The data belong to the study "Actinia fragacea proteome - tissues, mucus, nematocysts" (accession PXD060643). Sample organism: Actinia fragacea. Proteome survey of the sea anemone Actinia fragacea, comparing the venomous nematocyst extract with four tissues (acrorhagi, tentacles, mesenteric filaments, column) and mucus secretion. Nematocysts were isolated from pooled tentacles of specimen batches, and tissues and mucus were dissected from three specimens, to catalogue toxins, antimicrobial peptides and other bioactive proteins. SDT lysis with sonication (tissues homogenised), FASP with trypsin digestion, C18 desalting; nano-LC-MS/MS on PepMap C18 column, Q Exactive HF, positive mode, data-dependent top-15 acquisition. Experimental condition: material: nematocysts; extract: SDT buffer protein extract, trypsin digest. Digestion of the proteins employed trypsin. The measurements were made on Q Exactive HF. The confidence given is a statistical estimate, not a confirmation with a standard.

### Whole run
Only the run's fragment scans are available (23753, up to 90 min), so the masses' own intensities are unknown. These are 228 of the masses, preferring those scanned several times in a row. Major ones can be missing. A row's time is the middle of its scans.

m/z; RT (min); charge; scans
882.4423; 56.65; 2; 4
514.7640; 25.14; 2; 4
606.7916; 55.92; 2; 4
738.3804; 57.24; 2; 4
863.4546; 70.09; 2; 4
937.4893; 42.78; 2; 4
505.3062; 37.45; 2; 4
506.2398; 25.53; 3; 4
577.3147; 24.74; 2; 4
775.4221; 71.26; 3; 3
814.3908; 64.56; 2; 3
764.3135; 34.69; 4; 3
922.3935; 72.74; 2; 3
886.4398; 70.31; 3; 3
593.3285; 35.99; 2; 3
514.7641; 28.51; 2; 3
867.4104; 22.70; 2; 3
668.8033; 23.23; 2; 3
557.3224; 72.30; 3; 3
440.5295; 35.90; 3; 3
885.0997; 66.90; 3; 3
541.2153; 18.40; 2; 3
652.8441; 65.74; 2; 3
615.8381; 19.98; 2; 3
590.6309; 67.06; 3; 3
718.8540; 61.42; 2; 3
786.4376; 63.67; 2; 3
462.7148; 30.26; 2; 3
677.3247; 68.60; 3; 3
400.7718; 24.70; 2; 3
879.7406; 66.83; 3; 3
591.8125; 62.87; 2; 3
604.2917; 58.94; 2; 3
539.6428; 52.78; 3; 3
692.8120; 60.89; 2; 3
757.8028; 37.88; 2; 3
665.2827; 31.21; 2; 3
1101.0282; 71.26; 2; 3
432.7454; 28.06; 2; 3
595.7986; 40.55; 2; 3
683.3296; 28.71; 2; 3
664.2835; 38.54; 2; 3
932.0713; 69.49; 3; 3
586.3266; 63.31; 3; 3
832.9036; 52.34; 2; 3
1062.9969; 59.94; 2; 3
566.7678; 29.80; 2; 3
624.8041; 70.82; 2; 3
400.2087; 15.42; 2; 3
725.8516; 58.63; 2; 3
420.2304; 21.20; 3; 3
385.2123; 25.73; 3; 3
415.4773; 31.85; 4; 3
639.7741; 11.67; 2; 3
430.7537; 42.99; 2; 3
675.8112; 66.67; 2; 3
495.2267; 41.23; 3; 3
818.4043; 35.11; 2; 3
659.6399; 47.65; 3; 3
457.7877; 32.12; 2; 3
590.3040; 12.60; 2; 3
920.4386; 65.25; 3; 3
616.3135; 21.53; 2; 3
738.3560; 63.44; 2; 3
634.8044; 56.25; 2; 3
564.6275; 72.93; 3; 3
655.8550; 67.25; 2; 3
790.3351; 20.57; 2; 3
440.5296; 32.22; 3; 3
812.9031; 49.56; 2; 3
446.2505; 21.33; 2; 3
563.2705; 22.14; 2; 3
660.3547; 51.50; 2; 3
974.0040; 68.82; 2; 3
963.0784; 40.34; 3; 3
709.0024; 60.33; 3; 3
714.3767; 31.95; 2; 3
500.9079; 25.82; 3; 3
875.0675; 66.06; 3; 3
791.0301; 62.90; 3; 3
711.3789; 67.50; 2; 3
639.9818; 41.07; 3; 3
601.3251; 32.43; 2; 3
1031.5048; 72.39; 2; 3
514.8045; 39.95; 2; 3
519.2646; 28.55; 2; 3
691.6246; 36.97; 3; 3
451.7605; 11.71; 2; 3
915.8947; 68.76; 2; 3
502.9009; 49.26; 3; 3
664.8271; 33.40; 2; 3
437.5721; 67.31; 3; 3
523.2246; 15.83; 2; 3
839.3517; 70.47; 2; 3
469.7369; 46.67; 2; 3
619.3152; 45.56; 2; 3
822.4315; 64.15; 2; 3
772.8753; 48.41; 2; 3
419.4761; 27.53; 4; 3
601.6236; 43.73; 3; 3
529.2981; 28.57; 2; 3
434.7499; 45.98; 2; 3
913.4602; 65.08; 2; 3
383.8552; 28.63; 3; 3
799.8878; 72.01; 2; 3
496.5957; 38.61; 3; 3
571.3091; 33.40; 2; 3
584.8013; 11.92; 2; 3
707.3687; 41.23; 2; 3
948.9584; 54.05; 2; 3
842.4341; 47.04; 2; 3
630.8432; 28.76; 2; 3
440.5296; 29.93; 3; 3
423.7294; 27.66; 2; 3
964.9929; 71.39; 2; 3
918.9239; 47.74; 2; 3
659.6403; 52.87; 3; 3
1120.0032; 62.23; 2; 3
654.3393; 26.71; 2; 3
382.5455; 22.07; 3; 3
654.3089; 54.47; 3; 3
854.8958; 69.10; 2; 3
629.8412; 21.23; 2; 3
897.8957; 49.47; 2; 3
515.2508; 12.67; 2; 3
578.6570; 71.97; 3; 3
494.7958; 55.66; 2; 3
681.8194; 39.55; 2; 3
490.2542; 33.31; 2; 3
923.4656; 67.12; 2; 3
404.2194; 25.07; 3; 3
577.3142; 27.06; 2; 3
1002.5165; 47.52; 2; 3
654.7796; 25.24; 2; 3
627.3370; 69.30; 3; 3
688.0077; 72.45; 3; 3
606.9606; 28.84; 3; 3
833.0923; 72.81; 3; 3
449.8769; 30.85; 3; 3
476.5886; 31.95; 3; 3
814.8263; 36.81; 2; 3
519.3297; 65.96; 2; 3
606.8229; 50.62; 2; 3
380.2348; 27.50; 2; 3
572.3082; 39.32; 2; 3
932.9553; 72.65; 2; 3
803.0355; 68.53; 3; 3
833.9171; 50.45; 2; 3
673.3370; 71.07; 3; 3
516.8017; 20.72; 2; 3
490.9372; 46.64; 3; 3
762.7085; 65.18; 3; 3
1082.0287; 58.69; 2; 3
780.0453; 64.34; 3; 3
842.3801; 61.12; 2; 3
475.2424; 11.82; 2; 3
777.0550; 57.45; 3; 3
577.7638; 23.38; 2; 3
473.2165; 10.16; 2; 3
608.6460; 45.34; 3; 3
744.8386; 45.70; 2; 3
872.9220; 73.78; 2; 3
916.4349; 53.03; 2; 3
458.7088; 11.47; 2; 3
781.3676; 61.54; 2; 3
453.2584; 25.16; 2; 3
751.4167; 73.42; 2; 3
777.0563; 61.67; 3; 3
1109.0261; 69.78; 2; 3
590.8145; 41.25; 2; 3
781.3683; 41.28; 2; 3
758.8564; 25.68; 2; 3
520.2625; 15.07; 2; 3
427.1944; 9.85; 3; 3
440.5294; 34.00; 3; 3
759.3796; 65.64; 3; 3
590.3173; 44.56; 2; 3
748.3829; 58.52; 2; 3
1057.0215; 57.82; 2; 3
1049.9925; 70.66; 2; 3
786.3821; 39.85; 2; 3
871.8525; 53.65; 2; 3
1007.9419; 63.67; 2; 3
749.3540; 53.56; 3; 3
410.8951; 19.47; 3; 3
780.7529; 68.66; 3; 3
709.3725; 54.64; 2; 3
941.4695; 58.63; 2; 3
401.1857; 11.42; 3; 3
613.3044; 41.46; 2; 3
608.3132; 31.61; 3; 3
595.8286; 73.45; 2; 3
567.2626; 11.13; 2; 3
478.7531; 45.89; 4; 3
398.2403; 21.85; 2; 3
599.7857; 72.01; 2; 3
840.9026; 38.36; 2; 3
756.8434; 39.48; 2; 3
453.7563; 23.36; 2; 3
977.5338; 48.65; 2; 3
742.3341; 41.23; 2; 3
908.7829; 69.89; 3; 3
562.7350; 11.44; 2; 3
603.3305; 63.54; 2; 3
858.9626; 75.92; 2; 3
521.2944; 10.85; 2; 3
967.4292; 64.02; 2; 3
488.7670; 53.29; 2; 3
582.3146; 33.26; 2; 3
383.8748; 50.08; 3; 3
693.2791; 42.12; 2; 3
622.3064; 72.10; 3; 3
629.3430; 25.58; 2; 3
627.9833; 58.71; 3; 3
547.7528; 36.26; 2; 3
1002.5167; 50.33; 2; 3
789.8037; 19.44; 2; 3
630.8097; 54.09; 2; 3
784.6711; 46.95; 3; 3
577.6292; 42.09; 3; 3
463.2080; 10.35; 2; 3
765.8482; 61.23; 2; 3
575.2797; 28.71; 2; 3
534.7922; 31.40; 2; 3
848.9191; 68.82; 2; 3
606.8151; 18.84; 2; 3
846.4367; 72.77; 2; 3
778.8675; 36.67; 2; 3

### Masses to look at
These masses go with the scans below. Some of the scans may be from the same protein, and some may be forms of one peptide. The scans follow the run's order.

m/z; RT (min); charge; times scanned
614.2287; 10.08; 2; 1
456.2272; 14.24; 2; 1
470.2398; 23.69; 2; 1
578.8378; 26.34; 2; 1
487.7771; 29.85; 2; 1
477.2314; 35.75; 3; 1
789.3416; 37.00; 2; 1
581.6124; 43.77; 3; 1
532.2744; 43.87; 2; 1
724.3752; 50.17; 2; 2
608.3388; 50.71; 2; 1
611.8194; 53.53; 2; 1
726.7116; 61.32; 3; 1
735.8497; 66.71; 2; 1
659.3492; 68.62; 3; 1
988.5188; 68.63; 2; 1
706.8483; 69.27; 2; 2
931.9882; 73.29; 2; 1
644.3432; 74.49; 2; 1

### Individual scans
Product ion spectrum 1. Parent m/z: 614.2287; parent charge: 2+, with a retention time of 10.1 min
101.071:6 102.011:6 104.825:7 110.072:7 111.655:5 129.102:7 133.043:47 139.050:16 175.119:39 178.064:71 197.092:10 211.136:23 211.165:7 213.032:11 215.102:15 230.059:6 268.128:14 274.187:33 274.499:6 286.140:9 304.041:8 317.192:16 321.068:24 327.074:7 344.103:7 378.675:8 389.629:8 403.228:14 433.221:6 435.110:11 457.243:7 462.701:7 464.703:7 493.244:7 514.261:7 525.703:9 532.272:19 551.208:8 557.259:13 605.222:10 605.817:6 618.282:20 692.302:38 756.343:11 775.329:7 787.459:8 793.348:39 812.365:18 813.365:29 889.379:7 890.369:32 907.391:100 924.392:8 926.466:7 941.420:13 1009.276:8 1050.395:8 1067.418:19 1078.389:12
Call: C(+57.02)C(+57.02)NTC(+57.02)EEVR, probability 99%
Protein: Endoplasmic reticulum-Golgi intermediate compartment protein 3 (LOC116292309, A0A6P8HKM6, Actinia tenebrosa)
Fragment matches: 175.119 (y_1 +R), 274.187 (y_2 +V), 403.228 (y_3 +E), 532.272 (y_4 +E), 692.302 (y_5 +C(+57.02)), 793.348 (y_6 +T), 907.391 (y_7 +N), 1067.418 (y_8 +C(+57.02)), 321.068 (b_2 +C(+57.02)C(+57.02)), 435.110 (b_3 +N), 514.261 (y_4-H2O), 889.379 (y_7-H2O), 890.369 (y_7-NH3), 1050.395 (y_8-NH3), 525.703 (y_8-NH3^2), 133.043 (a_1), 605.222 (precursor-H2O^2)

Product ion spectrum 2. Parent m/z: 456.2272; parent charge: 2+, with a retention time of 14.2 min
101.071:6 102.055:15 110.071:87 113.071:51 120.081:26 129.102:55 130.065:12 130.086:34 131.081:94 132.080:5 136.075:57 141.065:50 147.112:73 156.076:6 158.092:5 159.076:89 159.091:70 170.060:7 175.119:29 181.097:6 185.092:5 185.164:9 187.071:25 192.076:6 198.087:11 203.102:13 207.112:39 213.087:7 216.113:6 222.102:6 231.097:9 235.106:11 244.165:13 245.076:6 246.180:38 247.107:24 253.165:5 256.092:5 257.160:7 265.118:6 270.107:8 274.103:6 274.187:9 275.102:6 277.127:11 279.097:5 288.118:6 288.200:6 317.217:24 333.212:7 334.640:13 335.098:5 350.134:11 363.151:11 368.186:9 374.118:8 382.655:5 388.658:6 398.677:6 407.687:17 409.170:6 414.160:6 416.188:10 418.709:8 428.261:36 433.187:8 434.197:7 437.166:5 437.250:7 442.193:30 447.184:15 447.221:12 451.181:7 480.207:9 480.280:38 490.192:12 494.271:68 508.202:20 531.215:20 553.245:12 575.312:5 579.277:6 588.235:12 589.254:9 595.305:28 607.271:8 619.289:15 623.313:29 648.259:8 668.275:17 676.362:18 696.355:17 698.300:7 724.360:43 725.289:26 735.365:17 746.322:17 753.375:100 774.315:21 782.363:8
Call: GTGTDYAVK, probability 99%
Protein: calcium/calmodulin-dependent protein kinase (LOC116292797, A0A6P8HM00, Actinia tenebrosa)
Fragment matches: 147.112 (y_1 +K), 246.180 (y_2 +V), 317.217 (y_3 +A), 480.280 (y_4 +Y), 595.305 (y_5 +D), 696.355 (y_6 +T), 753.375 (y_7 +G), 159.076 (b_2 +GT), 129.102 (y_1-H2O), 130.086 (y_1-NH3), 735.365 (y_7-H2O), 368.186 (y_7-H2O^2), 418.709 (y_8-H2O^2), 141.065 (b_2-H2O), 198.087 (b_3-H2O), 414.160 (b_5-H2O), 648.259 (b_7-H2O), 131.081 (a_2), 447.221 (precursor-H2O^2), 256.092 (GTD-H2O internal), 274.103 (GTD internal), 350.134 (DYA internal), 437.166 (GTDY internal), 451.181 (TDYA internal), 136.075 (immonium Y)

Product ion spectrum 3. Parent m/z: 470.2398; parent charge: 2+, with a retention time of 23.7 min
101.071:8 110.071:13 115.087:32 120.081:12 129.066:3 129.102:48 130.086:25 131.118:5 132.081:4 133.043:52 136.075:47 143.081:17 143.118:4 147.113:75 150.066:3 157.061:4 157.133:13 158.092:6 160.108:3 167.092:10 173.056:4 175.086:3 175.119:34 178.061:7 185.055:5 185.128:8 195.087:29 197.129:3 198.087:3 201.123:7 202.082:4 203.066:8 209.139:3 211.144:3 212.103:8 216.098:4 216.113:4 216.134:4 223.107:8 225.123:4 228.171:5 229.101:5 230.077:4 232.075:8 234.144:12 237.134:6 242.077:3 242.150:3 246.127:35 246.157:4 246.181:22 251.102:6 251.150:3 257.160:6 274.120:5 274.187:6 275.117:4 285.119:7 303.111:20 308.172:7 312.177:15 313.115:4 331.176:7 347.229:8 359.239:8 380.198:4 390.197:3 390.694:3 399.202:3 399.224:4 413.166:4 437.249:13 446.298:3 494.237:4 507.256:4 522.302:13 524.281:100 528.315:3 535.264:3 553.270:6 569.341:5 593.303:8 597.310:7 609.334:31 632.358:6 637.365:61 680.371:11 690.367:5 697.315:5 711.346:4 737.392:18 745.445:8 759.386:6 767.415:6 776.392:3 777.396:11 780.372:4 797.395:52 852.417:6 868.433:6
Call: AAC(+57.02)ISYVR, probability 99%
Protein: calcium/calmodulin-dependent protein kinase (LOC116292797, A0A6P8HM00, Actinia tenebrosa)
Fragment matches: 175.119 (y_1 +R), 274.187 (y_2 +V), 437.249 (y_3 +Y), 524.281 (y_4 +S), 637.365 (y_5 +I), 797.395 (y_6 +C(+57.02)), 399.202 (y_6^2), 868.433 (y_7 +A), 143.081 (b_2 +AA), 303.111 (b_3 +C(+57.02)), 158.092 (y_1-NH3), 257.160 (y_2-NH3), 507.256 (y_4-NH3), 780.372 (y_6-NH3), 390.197 (y_6-H2O^2), 115.087 (a_2), 275.117 (a_3), 133.043 (immonium C(cam)), 136.075 (immonium Y)

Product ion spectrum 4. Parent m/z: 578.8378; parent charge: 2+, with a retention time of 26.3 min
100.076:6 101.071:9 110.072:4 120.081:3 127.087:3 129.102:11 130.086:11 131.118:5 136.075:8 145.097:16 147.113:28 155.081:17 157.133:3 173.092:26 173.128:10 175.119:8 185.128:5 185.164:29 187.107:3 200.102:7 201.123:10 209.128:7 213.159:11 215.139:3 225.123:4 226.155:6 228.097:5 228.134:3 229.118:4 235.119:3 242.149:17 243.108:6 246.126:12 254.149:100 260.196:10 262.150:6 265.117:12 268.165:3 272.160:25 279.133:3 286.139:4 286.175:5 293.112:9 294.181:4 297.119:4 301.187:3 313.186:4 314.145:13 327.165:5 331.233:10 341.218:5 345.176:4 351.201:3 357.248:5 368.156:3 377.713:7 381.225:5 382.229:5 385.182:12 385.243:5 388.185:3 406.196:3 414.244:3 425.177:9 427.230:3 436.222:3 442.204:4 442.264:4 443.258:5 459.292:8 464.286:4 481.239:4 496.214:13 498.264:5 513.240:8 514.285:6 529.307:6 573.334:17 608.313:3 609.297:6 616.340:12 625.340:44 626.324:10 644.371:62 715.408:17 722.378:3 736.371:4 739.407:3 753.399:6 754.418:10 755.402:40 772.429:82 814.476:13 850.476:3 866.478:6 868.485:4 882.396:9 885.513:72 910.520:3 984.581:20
Call: ATVIQANQAIK, probability 99%
Protein: Major vault protein (LOC116290889, A0A6P8HMK9, Actinia tenebrosa)
Fragment matches: 147.113 (y_1 +K), 260.196 (y_2 +I), 331.233 (y_3 +A), 459.292 (y_4 +Q), 573.334 (y_5 +N), 644.371 (y_6 +A), 772.429 (y_7 +Q), 885.513 (y_8 +I), 443.258 (y_8^2), 984.581 (y_9 +V), 173.092 (b_2 +AT), 272.160 (b_3 +V), 385.243 (b_4 +I), 129.102 (y_1-H2O), 130.086 (y_1-NH3), 442.264 (y_4-NH3), 755.402 (y_7-NH3), 868.485 (y_8-NH3), 155.081 (b_2-H2O), 254.149 (b_3-H2O), 145.097 (a_2), 357.248 (a_4), 157.133 (AI-CO internal), 173.128 (TV-CO internal), 185.128 (AI internal), 185.164 (VI-CO internal), 200.102 (QA internal), 201.123 (TV internal), 213.159 (VI internal), 242.149 (IQ internal), 243.108 (NQ internal), 313.186 (IQA internal), 314.145 (QAN internal), 341.218 (VIQ internal), 385.182 (ANQA internal), 427.230 (IQAN internal), 442.204 (QANQ internal), 101.071 (immonium Q)
Likely interfering peptide: EYLQPNPAAR (2+, m/z 579.80): 175.119 (y_1), 293.112 (b_2), 406.196 (b_3), 414.244 (y_4), 625.340 (y_6), 753.399 (y_7), 866.478 (y_8)

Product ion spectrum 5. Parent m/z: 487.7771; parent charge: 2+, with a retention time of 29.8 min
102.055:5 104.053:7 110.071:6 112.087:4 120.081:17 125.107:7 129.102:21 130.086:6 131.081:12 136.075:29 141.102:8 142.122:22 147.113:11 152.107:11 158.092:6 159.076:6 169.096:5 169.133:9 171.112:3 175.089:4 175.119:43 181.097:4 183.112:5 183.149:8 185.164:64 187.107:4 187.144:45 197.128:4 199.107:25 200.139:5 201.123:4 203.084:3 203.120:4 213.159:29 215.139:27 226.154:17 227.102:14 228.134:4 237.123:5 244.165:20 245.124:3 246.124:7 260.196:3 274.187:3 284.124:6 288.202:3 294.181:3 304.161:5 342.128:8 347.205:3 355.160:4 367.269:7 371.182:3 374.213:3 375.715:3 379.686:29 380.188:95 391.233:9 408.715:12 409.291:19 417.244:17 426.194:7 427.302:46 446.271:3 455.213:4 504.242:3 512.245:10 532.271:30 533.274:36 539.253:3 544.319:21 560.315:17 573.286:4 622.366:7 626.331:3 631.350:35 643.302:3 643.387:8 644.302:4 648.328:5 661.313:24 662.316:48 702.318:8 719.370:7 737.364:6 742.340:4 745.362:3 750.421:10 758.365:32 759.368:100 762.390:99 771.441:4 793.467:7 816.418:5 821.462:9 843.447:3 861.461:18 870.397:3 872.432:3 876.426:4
Call: IVMANSALR, probability 99%
Protein: Major vault protein (LOC116290889, A0A6P8HMK9, Actinia tenebrosa)
Fragment matches: 175.119 (y_1 +R), 288.202 (y_2 +L), 446.271 (y_4 +SA), 560.315 (y_5 +N), 631.350 (y_6 +A), 762.390 (y_7 +M), 861.461 (y_8 +V), 213.159 (b_2 +IV), 158.092 (y_1-NH3), 745.362 (y_7-NH3), 843.447 (y_8-H2O), 185.164 (a_2), 104.053 (immonium M), 112.087 (immonium R-NH3)
Likely interfering peptide: TRPPVAAGAVGLAQR (3+, m/z 488.62): 374.213 (y_3), 544.319 (y_5), 622.366 (b_6), 643.387 (y_6), 750.421 (b_8), 771.441 (y_8), 821.462 (b_9)

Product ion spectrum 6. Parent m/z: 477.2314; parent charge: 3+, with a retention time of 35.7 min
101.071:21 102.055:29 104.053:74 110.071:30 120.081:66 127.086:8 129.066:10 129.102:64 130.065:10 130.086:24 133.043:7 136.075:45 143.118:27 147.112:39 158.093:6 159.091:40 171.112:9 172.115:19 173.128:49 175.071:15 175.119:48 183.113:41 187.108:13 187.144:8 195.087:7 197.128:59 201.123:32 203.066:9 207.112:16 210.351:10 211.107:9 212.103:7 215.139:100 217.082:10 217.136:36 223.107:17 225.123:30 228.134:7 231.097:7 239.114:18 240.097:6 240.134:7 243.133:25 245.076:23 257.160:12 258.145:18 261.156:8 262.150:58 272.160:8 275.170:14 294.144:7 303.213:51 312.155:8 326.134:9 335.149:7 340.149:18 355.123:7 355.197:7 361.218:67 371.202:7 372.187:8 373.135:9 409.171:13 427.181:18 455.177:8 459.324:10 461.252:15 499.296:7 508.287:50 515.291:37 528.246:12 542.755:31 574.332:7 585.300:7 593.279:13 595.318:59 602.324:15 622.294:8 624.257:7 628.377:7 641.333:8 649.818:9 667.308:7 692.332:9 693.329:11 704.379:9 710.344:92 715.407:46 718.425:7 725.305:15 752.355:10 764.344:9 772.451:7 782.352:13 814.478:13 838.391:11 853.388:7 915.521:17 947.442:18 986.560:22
Call: MLTHDEELWQK, probability 99%
Protein: Major vault protein (LOC116290889, A0A6P8HMK9, Actinia tenebrosa)
Fragment matches: 147.112 (y_1 +K), 275.170 (y_2 +Q), 461.252 (y_3 +W), 574.332 (y_4 +L), 947.442 (y_7 +DEE), 542.755 (y_8^2 +H), 593.279 (y_9^2 +T), 649.818 (y_10^2 +L), 129.102 (y_1-H2O), 130.086 (y_1-NH3), 257.160 (y_2-H2O), 258.145 (y_2-NH3), 217.136 (a_2), 101.071 (immonium Q), 102.055 (immonium E), 104.053 (immonium M), 110.071 (immonium H), 159.091 (immonium W)

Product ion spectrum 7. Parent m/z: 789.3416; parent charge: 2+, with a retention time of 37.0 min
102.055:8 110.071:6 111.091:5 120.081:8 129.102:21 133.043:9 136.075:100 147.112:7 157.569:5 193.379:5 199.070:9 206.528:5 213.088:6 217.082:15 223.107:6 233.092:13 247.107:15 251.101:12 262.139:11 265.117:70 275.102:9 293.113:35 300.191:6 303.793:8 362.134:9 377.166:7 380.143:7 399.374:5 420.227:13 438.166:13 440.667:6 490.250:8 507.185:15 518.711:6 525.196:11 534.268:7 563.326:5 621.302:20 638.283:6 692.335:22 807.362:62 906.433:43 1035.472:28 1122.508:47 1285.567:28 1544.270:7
Call: EYYSEVDASNC(+57.02)IK, probability 99%
Protein: calcium/calmodulin-dependent protein kinase (LOC116292797, A0A6P8HM00, Actinia tenebrosa)
Fragment matches: 147.112 (y_1 +K), 420.227 (y_3 +C(+57.02)I), 534.268 (y_4 +N), 621.302 (y_5 +S), 692.335 (y_6 +A), 807.362 (y_7 +D), 906.433 (y_8 +V), 1035.472 (y_9 +E), 1122.508 (y_10 +S), 1285.567 (y_11 +Y), 293.113 (b_2 +EY), 129.102 (y_1-H2O), 275.102 (b_2-H2O), 438.166 (b_3-H2O), 525.196 (b_4-H2O), 102.055 (a_1), 265.117 (a_2), 199.070 (SE-H2O internal), 217.082 (SE internal), 223.107 (YS-CO internal), 233.092 (YS-H2O internal), 251.101 (YS internal), 362.134 (YSE-H2O internal), 380.143 (YSE internal), 133.043 (immonium C(cam)), 136.075 (immonium Y)

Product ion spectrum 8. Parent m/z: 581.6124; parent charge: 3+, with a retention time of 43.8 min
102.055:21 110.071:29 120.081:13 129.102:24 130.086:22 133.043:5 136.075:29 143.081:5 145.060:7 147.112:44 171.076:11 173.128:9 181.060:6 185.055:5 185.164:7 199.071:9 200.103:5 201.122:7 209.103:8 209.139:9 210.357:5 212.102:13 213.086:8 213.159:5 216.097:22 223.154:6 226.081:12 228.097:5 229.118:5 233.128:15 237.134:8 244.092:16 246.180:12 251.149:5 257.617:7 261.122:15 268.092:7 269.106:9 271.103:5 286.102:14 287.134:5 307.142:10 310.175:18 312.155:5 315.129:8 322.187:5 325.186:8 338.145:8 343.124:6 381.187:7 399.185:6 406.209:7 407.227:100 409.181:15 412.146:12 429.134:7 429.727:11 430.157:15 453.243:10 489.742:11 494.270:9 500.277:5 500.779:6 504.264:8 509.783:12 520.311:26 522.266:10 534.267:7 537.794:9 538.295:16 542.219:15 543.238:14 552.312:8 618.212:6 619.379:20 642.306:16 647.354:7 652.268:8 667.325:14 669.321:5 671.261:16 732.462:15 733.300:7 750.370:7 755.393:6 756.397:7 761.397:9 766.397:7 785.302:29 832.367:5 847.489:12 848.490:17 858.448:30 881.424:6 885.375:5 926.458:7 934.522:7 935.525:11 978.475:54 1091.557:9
Call: NEAEAHIPDVYEEVK, probability 99%
Protein: Major vault protein (LOC116290889, A0A6P8HMK9, Actinia tenebrosa)
Fragment matches: 147.112 (y_1 +K), 246.180 (y_2 +V), 504.264 (y_4 +EE), 667.325 (y_5 +Y), 766.397 (y_6 +V), 881.424 (y_7 +D), 978.475 (y_8 +P), 489.742 (y_8^2), 1091.557 (y_9 +I), 750.370 (y_13^2), 244.092 (b_2 +NE), 315.129 (b_3 +A), 652.268 (b_6 +EAH), 129.102 (y_1-H2O), 130.086 (y_1-NH3), 226.081 (b_2-H2O), 216.097 (a_2), 287.134 (a_3), 312.155 (PDV internal), 322.187 (AHI internal), 338.145 (EAH internal), 409.181 (AEAH internal), 733.300 (PDVYEE internal), 102.055 (immonium E), 110.071 (immonium H), 136.075 (immonium Y)

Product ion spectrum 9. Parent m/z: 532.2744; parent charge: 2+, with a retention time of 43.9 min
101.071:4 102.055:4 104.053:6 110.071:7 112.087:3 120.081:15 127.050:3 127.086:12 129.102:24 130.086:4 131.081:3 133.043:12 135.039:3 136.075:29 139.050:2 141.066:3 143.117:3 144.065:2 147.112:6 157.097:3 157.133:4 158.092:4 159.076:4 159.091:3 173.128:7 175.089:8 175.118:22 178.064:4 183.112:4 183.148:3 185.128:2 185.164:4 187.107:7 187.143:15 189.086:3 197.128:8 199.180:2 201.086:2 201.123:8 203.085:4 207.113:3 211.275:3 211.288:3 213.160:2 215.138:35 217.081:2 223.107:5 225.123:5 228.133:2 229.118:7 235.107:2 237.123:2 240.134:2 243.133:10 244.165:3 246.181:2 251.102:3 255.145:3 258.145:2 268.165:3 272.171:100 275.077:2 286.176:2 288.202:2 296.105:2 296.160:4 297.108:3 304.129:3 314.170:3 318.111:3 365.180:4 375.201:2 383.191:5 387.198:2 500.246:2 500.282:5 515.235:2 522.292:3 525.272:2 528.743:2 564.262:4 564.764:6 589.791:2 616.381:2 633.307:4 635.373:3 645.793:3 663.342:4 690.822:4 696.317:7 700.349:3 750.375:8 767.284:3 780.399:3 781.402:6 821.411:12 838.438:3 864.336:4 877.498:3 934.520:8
Call: ELASYLDPR, probability 99%
Protein: 45 kDa calcium-binding protein (LOC116293899, A0A6P8HX42, Actinia tenebrosa)
Fragment matches: 175.118 (y_1 +R), 272.171 (y_2 +P), 387.198 (y_3 +D), 500.282 (y_4 +L), 663.342 (y_5 +Y), 750.375 (y_6 +S), 821.411 (y_7 +A), 243.133 (b_2 +EL), 314.170 (b_3 +A), 564.262 (b_5 +SY), 158.092 (y_1-NH3), 255.145 (y_2-NH3), 225.123 (b_2-H2O), 296.160 (b_3-H2O), 383.191 (b_4-H2O), 102.055 (a_1), 215.138 (a_2), 286.176 (a_3), 131.081 (AS-CO internal), 141.066 (AS-H2O internal), 157.133 (LA-CO internal), 159.076 (AS internal), 185.128 (LA internal), 201.123 (LD-CO internal), 223.107 (SY-CO internal), 229.118 (LD internal), 251.102 (SY internal), 112.087 (immonium R-NH3), 136.075 (immonium Y)

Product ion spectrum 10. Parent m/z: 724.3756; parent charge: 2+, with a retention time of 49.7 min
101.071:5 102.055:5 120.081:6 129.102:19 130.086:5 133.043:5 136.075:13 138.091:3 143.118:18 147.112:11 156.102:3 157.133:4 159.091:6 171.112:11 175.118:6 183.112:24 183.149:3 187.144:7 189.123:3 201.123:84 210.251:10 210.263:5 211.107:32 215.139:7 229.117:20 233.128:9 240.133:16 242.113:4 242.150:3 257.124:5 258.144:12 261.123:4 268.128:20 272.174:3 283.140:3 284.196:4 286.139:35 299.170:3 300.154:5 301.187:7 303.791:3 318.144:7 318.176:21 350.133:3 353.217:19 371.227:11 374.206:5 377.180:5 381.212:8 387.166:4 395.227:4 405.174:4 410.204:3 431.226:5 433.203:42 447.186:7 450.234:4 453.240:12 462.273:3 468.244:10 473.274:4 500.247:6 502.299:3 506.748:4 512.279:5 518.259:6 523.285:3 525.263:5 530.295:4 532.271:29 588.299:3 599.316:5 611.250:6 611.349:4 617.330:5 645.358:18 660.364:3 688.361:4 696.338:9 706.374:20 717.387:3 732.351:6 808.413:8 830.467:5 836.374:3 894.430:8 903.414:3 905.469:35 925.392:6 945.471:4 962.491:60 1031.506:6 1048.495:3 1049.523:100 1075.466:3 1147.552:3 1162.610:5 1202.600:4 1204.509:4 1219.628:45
Call: EVGLSGPYLVDGNK, probability 99%
Protein: Arsenite methyltransferase (LOC116304912, A0A6P8IX11, Actinia tenebrosa)
Fragment matches: 147.112 (y_1 +K), 318.176 (y_3 +GN), 433.203 (y_4 +D), 532.271 (y_5 +V), 645.358 (y_6 +L), 808.413 (y_7 +Y), 905.469 (y_8 +P), 453.240 (y_8^2), 962.491 (y_9 +G), 1049.523 (y_10 +S), 525.263 (y_10^2), 1162.610 (y_11 +L), 1219.628 (y_12 +G), 229.117 (b_2 +EV), 286.139 (b_3 +G), 129.102 (y_1-H2O), 130.086 (y_1-NH3), 945.471 (y_9-NH3), 1031.506 (y_10-H2O), 1202.600 (y_12-NH3), 211.107 (b_2-H2O), 268.128 (b_3-H2O), 381.212 (b_4-H2O), 468.244 (b_5-H2O), 102.055 (a_1), 201.123 (a_2), 258.144 (a_3), 143.118 (GL-CO internal), 171.112 (GL internal), 233.128 (PY-CO internal), 242.113 (SGP internal), 261.123 (PY internal), 318.144 (GPY internal), 374.206 (PYL internal), 405.174 (SGPY internal), 431.226 (GPYL internal), 473.274 (PYLV internal), 588.299 (PYLVD internal), 136.075 (immonium Y)

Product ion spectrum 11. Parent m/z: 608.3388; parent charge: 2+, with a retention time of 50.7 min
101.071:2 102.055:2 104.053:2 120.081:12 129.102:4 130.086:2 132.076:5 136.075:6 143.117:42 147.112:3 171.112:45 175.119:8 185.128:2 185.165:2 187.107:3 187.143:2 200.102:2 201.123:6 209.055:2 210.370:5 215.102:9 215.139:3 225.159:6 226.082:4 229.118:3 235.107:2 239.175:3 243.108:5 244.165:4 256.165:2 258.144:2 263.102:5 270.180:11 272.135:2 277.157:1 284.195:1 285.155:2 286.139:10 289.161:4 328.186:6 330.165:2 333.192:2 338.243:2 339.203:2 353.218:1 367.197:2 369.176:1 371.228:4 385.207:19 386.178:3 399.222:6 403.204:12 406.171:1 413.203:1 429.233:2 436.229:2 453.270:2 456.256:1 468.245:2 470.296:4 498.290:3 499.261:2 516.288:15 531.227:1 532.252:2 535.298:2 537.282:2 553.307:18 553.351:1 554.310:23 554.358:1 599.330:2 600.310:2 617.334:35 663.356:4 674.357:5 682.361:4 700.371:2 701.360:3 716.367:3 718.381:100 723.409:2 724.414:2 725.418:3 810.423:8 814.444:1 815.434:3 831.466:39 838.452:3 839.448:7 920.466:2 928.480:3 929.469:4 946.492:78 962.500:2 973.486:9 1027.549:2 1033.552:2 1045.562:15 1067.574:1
Call: GLVDITTLNNR, probability 99%
Protein: Major vault protein (LOC116290889, A0A6P8HMK9, Actinia tenebrosa)
Fragment matches: 175.119 (y_1 +R), 289.161 (y_2 +N), 403.204 (y_3 +N), 516.288 (y_4 +L), 617.334 (y_5 +T), 718.381 (y_6 +T), 831.466 (y_7 +I), 946.492 (y_8 +D), 1045.562 (y_9 +V), 171.112 (b_2 +GL), 270.180 (b_3 +V), 385.207 (b_4 +D), 498.290 (b_5 +I), 272.135 (y_2-NH3), 386.178 (y_3-NH3), 499.261 (y_4-NH3), 600.310 (y_5-NH3), 700.371 (y_6-H2O), 701.360 (y_6-NH3), 814.444 (y_7-NH3), 928.480 (y_8-H2O), 929.469 (y_8-NH3), 1027.549 (y_9-H2O), 367.197 (b_4-H2O), 143.117 (a_2), 470.296 (a_5), 187.107 (VD-CO internal), 187.143 (IT-CO internal), 201.123 (DI-CO internal), 215.102 (VD internal), 215.139 (IT internal), 229.118 (DI internal), 328.186 (LVD internal), 330.165 (DIT internal), 429.233 (VDIT internal)

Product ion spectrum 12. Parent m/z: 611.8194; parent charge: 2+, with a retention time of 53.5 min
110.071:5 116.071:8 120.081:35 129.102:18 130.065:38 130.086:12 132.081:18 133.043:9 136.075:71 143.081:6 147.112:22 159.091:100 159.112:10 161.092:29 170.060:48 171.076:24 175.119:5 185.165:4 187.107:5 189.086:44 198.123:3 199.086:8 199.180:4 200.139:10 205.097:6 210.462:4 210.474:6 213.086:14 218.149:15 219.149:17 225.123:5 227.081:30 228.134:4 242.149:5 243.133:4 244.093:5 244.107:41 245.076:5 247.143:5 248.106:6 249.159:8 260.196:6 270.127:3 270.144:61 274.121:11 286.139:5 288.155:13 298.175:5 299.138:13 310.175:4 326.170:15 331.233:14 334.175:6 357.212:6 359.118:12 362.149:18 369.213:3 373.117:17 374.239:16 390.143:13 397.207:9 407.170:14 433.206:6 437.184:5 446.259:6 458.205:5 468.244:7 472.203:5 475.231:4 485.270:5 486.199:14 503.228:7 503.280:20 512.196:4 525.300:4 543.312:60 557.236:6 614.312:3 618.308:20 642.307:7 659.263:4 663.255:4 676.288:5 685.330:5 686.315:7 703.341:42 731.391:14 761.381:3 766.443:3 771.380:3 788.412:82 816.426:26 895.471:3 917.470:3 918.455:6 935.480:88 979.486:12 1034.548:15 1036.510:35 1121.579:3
Call: TSVFGLDENLK, probability 99%
Protein: Major vault protein (LOC116290889, A0A6P8HMK9, Actinia tenebrosa)
Fragment matches: 147.112 (y_1 +K), 260.196 (y_2 +L), 374.239 (y_3 +N), 503.280 (y_4 +E), 618.308 (y_5 +D), 731.391 (y_6 +L), 788.412 (y_7 +G), 935.480 (y_8 +F), 468.244 (y_8^2), 1034.548 (y_9 +V), 1121.579 (y_10 +S), 189.086 (b_2 +TS), 288.155 (b_3 +V), 129.102 (y_1-H2O), 130.086 (y_1-NH3), 357.212 (y_3-NH3), 485.270 (y_4-H2O), 771.380 (y_7-NH3), 917.470 (y_8-H2O), 918.455 (y_8-NH3), 171.076 (b_2-H2O), 270.144 (b_3-H2O), 161.092 (a_2), 286.139 (GLD internal), 334.175 (SVF internal), 359.118 (DEN internal), 433.206 (FGLD internal), 472.203 (LDEN internal), 120.081 (immonium F)
Likely interfering peptide: WGYIC(+57.02)PDIAK (2+, m/z 611.80): 218.149 (y_2), 244.107 (b_2), 331.233 (y_3), 407.170 (b_3), 446.259 (y_4), 543.312 (y_5), 703.341 (y_6), 816.426 (y_7), 979.486 (y_8), 1036.510 (y_9)

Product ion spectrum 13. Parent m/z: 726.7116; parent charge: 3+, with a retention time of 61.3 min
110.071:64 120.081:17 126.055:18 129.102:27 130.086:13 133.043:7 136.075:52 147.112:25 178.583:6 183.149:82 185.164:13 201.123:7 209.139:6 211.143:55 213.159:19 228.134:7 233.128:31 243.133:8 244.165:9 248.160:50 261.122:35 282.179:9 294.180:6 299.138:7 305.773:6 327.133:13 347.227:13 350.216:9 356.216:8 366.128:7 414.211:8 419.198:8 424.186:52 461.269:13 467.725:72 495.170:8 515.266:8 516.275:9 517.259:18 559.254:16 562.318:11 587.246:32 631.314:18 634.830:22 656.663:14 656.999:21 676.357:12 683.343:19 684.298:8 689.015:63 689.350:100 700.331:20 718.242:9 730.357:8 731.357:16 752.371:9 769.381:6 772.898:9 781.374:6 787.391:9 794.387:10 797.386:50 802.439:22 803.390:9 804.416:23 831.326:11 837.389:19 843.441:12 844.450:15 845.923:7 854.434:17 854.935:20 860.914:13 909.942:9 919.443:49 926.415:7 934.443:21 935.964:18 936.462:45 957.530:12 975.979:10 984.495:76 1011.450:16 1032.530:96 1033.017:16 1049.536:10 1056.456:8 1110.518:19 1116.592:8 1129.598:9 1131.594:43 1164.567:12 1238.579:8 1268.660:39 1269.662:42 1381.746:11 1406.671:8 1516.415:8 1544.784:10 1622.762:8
Call: IPPYYYIHVLDQNTNVTK, probability 99%
Protein: Major vault protein (LOC116290889, A0A6P8HMK9, Actinia tenebrosa)
Fragment matches: 147.112 (y_1 +K), 248.160 (y_2 +T), 347.227 (y_3 +V), 461.269 (y_4 +N), 562.318 (y_5 +T), 676.357 (y_6 +N), 804.416 (y_7 +Q), 919.443 (y_8 +D), 1032.530 (y_9 +L), 1131.594 (y_10 +V), 1268.660 (y_11 +H), 634.830 (y_11^2), 1381.746 (y_12 +I), 1544.784 (y_13 +Y), 772.898 (y_13^2), 854.434 (y_14^2 +Y), 935.964 (y_15^2 +Y), 984.495 (y_16^2 +P), 656.663 (y_16^3), 1033.017 (y_17^2 +P), 689.015 (y_17^3), 211.143 (b_2 +IP), 797.386 (b_6), 129.102 (y_1-H2O), 130.086 (y_1-NH3), 787.391 (y_7-NH3), 845.923 (y_14-NH3^2), 975.979 (y_16-NH3^2), 515.266 (b_8-H2O^2), 183.149 (a_2), 185.164 (VL-CO internal), 201.123 (VT internal), 213.159 (VL internal), 233.128 (PY-CO internal), 261.122 (PY internal), 299.138 (YY-CO internal), 327.133 (YY internal), 350.216 (IHV internal), 414.211 (YIH internal), 424.186 (PYY internal), 587.246 (PYYY internal), 684.298 (PPYYY internal), 700.331 (PYYYI internal), 837.389 (PYYYIH internal), 110.071 (immonium H), 136.075 (immonium Y), 656.999 (y_16^3+i), 689.350 (y_17^3+i), 854.935 (y_14^2+i), 1269.662 (y_11+i)

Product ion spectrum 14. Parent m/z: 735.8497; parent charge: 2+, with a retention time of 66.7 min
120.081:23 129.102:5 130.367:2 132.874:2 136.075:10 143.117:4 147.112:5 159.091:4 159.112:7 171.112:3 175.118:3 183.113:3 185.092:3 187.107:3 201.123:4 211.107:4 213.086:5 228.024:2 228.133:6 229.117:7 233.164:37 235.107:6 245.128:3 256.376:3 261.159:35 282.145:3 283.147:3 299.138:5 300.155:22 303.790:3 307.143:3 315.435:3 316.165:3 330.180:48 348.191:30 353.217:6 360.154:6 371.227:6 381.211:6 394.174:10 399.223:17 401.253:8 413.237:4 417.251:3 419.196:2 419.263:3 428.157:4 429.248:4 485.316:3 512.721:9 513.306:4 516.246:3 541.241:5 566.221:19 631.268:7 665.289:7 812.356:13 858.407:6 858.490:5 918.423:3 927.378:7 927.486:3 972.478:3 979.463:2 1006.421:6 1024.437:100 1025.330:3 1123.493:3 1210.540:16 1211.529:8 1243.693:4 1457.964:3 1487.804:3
Call: LFSVPDFVGDSC(+57.02)K, probability 99%
Protein: Major vault protein (LOC116290889, A0A6P8HMK9, Actinia tenebrosa)
Fragment matches: 147.112 (y_1 +K), 307.143 (y_2 +C(+57.02)), 394.174 (y_3 +S), 566.221 (y_5 +GD), 665.289 (y_6 +V), 812.356 (y_7 +F), 927.378 (y_8 +D), 1024.437 (y_9 +P), 512.721 (y_9^2), 1210.540 (y_11 +SV), 261.159 (b_2 +LF), 348.191 (b_3 +S), 129.102 (y_1-H2O), 1006.421 (y_9-H2O), 330.180 (b_3-H2O), 429.248 (b_4-H2O), 233.164 (a_2), 159.112 (SV-CO internal), 185.092 (PD-CO internal), 187.107 (SV internal), 213.086 (PD internal), 235.107 (FS internal), 360.154 (PDF internal), 516.246 (PDFVG internal), 631.268 (PDFVGD internal), 120.081 (immonium F)

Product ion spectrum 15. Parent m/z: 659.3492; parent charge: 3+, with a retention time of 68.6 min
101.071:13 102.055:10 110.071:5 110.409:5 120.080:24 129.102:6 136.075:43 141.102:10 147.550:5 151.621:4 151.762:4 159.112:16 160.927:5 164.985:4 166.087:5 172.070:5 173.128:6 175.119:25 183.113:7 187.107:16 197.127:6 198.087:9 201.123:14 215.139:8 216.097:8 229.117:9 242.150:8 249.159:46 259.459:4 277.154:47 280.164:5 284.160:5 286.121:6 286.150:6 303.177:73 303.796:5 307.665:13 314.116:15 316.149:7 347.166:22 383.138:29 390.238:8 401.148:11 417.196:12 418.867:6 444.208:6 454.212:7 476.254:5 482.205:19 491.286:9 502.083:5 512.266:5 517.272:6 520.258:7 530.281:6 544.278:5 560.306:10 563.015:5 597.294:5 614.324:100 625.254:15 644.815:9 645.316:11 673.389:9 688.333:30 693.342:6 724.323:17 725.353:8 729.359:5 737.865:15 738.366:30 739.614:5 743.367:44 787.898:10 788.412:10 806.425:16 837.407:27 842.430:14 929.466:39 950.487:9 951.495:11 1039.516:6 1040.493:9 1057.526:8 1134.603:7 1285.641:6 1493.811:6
Call: LYITSIDIQSVEPVDQR, probability 99%
Protein: Major vault protein (LOC116290889, A0A6P8HMK9, Actinia tenebrosa)
Fragment matches: 175.119 (y_1 +R), 303.177 (y_2 +Q), 517.272 (y_4 +VD), 614.324 (y_5 +P), 307.665 (y_5^2), 743.367 (y_6 +E), 842.430 (y_7 +V), 929.466 (y_8 +S), 1057.526 (y_9 +Q), 1285.641 (y_11 +DI), 277.154 (b_2 +LY), 390.238 (b_3 +I), 491.286 (b_4 +T), 806.425 (b_7 +SID), 1134.603 (b_10 +IQS), 286.150 (y_2-NH3), 597.294 (y_5-NH3), 725.353 (y_6-H2O), 1039.516 (y_9-H2O), 1040.493 (y_9-NH3), 520.258 (y_9-H2O^2), 560.306 (b_5-H2O), 673.389 (b_6-H2O), 788.412 (b_7-H2O), 249.159 (a_2), 159.112 (SV-CO internal), 173.128 (SI-CO internal), 183.113 (SI-H2O internal), 187.107 (SV internal), 197.127 (PV internal), 198.087 (QS-H2O internal), 201.123 (SI internal), 215.139 (IT internal), 216.097 (QS internal), 229.117 (ID internal), 242.150 (IQ internal), 316.149 (SID internal), 417.196 (TSID internal), 444.208 (DIQS internal), 101.071 (immonium Q), 102.055 (immonium E), 136.075 (immonium Y)

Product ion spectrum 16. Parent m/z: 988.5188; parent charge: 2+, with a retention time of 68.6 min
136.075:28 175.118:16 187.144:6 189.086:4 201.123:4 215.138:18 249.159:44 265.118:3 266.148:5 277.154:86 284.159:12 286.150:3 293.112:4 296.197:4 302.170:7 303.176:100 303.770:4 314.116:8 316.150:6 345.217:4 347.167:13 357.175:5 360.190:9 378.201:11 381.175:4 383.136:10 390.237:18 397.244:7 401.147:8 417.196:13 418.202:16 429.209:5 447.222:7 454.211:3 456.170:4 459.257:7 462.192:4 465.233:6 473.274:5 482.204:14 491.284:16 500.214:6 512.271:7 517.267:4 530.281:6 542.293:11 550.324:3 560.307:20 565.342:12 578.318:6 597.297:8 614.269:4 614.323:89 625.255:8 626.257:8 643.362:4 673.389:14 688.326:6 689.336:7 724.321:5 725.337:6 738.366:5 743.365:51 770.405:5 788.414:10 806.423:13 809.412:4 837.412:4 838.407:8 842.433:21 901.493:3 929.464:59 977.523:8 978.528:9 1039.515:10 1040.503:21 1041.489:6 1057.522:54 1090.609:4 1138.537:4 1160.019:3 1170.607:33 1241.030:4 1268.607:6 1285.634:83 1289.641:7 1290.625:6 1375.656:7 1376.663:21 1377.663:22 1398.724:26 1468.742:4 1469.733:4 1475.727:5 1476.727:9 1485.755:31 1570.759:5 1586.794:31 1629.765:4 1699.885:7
Same neutral mass as scan 15, in a different charge state and at about the same time. The peaks in common include scan 15's y_2, y_4, y_5, y_6, y_7, y_8, y_9 and y_11.
Call: LYITSIDIQSVEPVDQR, probability 99%
Protein: Major vault protein (LOC116290889, A0A6P8HMK9, Actinia tenebrosa)
Fragment matches: 175.118 (y_1 +R), 303.176 (y_2 +Q), 418.202 (y_3 +D), 517.267 (y_4 +V), 614.323 (y_5 +P), 743.365 (y_6 +E), 842.433 (y_7 +V), 929.464 (y_8 +S), 465.233 (y_8^2), 1057.522 (y_9 +Q), 1170.607 (y_10 +I), 1285.634 (y_11 +D), 1398.724 (y_12 +I), 1485.755 (y_13 +S), 1586.794 (y_14 +T), 1699.885 (y_15 +I), 277.154 (b_2 +LY), 390.237 (b_3 +I), 491.284 (b_4 +T), 578.318 (b_5 +S), 806.423 (b_7 +ID), 286.150 (y_2-NH3), 597.297 (y_5-NH3), 1039.515 (y_9-H2O), 1040.503 (y_9-NH3), 1268.607 (y_11-NH3), 473.274 (b_4-H2O), 560.307 (b_5-H2O), 673.389 (b_6-H2O), 788.414 (b_7-H2O), 901.493 (b_8-H2O), 249.159 (a_2), 550.324 (a_5), 187.144 (IT-CO internal), 189.086 (TS internal), 201.123 (SI internal), 215.138 (IT internal), 284.159 (ITS-H2O internal), 302.170 (ITS internal), 316.150 (SID internal), 357.175 (DIQ internal), 360.190 (YIT-H2O internal), 378.201 (YIT internal), 417.196 (TSID internal), 136.075 (immonium Y)

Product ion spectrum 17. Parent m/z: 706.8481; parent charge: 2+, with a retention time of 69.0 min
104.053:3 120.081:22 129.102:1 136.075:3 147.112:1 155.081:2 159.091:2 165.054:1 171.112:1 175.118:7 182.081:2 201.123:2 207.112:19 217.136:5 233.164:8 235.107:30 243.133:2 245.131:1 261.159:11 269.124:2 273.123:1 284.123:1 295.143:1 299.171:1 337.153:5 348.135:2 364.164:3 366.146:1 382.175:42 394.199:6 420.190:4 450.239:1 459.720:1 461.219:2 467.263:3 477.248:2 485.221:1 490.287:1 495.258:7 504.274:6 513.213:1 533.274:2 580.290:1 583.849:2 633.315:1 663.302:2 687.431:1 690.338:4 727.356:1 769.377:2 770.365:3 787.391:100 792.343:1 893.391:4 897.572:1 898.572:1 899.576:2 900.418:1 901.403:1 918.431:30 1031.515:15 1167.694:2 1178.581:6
Call: SFFLMPGESLER, probability 99%
Protein: Major vault protein (LOC116290889, A0A6P8HMK9, Actinia tenebrosa)
Fragment matches: 175.118 (y_1 +R), 504.274 (y_4 +SLE), 633.315 (y_5 +E), 690.338 (y_6 +G), 787.391 (y_7 +P), 394.199 (y_7^2), 918.431 (y_8 +M), 459.720 (y_8^2), 1031.515 (y_9 +L), 1178.581 (y_10 +F), 235.107 (b_2 +SF), 382.175 (b_3 +F), 495.258 (b_4 +L), 769.377 (y_7-H2O), 770.365 (y_7-NH3), 900.418 (y_8-H2O), 901.403 (y_8-NH3), 364.164 (b_3-H2O), 477.248 (b_4-H2O), 207.112 (a_2), 467.263 (a_4), 155.081 (PG internal), 201.123 (SL internal), 217.136 (LM-CO internal), 233.164 (FL-CO internal), 243.133 (LE internal), 245.131 (LM internal), 261.159 (FL internal), 284.123 (PGE internal), 295.143 (FF internal), 104.053 (immonium M), 120.081 (immonium F)

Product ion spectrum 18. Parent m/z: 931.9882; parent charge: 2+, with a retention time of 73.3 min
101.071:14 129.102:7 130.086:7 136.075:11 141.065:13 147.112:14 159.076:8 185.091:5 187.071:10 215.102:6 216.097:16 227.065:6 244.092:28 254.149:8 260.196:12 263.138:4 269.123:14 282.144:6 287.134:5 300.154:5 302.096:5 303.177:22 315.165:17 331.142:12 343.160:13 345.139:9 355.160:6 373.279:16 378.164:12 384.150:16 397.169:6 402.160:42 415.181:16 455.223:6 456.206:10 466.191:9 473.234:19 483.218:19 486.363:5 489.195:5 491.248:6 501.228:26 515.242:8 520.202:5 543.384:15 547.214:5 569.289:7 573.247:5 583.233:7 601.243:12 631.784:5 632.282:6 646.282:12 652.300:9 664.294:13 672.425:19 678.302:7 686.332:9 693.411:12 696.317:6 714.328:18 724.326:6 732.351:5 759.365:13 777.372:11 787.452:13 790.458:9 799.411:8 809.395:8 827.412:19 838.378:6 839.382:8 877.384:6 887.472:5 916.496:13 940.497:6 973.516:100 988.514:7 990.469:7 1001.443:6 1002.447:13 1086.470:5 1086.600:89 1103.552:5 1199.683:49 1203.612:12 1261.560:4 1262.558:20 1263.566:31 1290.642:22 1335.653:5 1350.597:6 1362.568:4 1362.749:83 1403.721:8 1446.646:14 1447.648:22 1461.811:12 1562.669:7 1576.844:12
Call: GTQDVYILGEDEGLILK, probability 99%
Protein: Major vault protein (LOC116290889, A0A6P8HMK9, Actinia tenebrosa)
Fragment matches: 147.112 (y_1 +K), 260.196 (y_2 +L), 373.279 (y_3 +I), 486.363 (y_4 +L), 543.384 (y_5 +G), 672.425 (y_6 +E), 787.452 (y_7 +D), 916.496 (y_8 +E), 973.516 (y_9 +G), 1086.600 (y_10 +L), 1199.683 (y_11 +I), 1362.749 (y_12 +Y), 1461.811 (y_13 +V), 1576.844 (y_14 +D), 159.076 (b_2 +GT), 287.134 (b_3 +Q), 402.160 (b_4 +D), 501.228 (b_5 +V), 664.294 (b_6 +Y), 777.372 (b_7 +I), 129.102 (y_1-H2O), 130.086 (y_1-NH3), 141.065 (b_2-H2O), 269.123 (b_3-H2O), 384.150 (b_4-H2O), 483.218 (b_5-H2O), 646.282 (b_6-H2O), 759.365 (b_7-H2O), 473.234 (a_5), 215.102 (DV internal), 216.097 (QD-CO internal), 244.092 (QD internal), 263.138 (VY internal), 302.096 (GED internal), 343.160 (QDV internal), 345.139 (TQD internal), 378.164 (DVY internal), 491.248 (DVYI internal), 101.071 (immonium Q), 136.075 (immonium Y)
Likely interfering peptide: EGIDPSPYYWFSDQR (2+, m/z 930.41): 187.071 (b_2), 300.154 (b_3), 303.177 (y_2), 415.181 (b_4), 652.300 (y_5), 696.317 (b_7), 838.378 (y_6), 1001.443 (y_7), 1261.560 (y_9)

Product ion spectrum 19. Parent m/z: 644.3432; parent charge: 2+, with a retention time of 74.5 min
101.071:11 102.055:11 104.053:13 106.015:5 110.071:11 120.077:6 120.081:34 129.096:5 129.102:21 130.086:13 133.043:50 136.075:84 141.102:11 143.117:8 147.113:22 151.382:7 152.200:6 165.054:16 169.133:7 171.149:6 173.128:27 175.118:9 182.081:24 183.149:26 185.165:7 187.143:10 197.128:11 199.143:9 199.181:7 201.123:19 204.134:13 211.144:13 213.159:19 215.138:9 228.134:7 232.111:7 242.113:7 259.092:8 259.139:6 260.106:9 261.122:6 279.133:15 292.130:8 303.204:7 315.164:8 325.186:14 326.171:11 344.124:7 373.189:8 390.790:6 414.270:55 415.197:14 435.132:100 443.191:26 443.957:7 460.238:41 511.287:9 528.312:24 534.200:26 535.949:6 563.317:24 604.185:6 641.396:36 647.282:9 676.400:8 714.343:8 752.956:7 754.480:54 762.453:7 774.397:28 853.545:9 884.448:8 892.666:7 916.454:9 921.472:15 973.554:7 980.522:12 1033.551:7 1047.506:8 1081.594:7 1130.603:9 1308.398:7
Call: (-17.03)-QYC(+57.02)VILNPIGK, probability 99%
Protein: Major vault protein (LOC116290889, A0A6P8HMK9, Actinia tenebrosa)
Fragment matches: 147.113 (y_1 +K), 204.134 (y_2 +G), 414.270 (y_4 +PI), 528.312 (y_5 +N), 641.396 (y_6 +L), 754.480 (y_7 +I), 853.545 (y_8 +V), 435.132 (b_3 +(-17.03)-QYC(+57.02)), 534.200 (b_4 +V), 647.282 (b_5 +I), 129.102 (y_1-H2O), 130.086 (y_1-NH3), 511.287 (y_5-NH3), 325.186 (LNP internal), 373.189 (C(+57.02)VI internal), 101.071 (immonium Q), 133.043 (immonium C(cam)), 136.075 (immonium Y)

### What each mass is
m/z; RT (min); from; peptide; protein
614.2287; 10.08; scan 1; C(+57.02)C(+57.02)NTC(+57.02)EEVR; Endoplasmic reticulum-Golgi intermediate compartment protein 3 (A0A6P8HKM6)
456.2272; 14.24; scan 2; GTGTDYAVK; calcium/calmodulin-dependent protein kinase (A0A6P8HM00)
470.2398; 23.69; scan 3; AAC(+57.02)ISYVR; calcium/calmodulin-dependent protein kinase (A0A6P8HM00)
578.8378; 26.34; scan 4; ATVIQANQAIK; Major vault protein (A0A6P8HMK9)
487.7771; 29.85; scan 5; IVMANSALR; Major vault protein (A0A6P8HMK9)
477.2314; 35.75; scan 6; MLTHDEELWQK; Major vault protein (A0A6P8HMK9)
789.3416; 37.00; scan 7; EYYSEVDASNC(+57.02)IK; calcium/calmodulin-dependent protein kinase (A0A6P8HM00)
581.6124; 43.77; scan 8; NEAEAHIPDVYEEVK; Major vault protein (A0A6P8HMK9)
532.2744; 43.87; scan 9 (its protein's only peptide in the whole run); ELASYLDPR; 45 kDa calcium-binding protein (A0A6P8HX42) (rests on one peptide)
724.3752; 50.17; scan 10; EVGLSGPYLVDGNK; Arsenite methyltransferase (A0A6P8IX11)
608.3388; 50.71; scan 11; GLVDITTLNNR; Major vault protein (A0A6P8HMK9)
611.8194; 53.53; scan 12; TSVFGLDENLK; Major vault protein (A0A6P8HMK9)
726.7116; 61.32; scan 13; IPPYYYIHVLDQNTNVTK; Major vault protein (A0A6P8HMK9)
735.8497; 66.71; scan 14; LFSVPDFVGDSC(+57.02)K; Major vault protein (A0A6P8HMK9)
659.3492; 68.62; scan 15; LYITSIDIQSVEPVDQR; Major vault protein (A0A6P8HMK9)
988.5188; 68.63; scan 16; LYITSIDIQSVEPVDQR; Major vault protein (A0A6P8HMK9)
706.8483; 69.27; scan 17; SFFLMPGESLER; Major vault protein (A0A6P8HMK9)
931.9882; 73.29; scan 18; GTQDVYILGEDEGLILK; Major vault protein (A0A6P8HMK9)
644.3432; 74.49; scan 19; (-17.03)-QYC(+57.02)VILNPIGK; Major vault protein (A0A6P8HMK9)

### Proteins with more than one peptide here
- Scans 2, 3 and 7: 3 peptides of calcium/calmodulin-dependent protein kinase (LOC116292797, A0A6P8HM00, Actinia tenebrosa). These scans cover residues 40-48, 111-123 and 423-430 of its 471 residues.
- Scans 4, 5, 6, 8, 11, 12, 13, 14, 15, 16, 17, 18 and 19: 12 peptides of Major vault protein (LOC116290889, A0A6P8HMK9, Actinia tenebrosa). These scans cover residues 14-31, 119-127, 170-180, 259-295, 312-340, 435-445, 588-600, 628-638 and 650-666 of its 873 residues.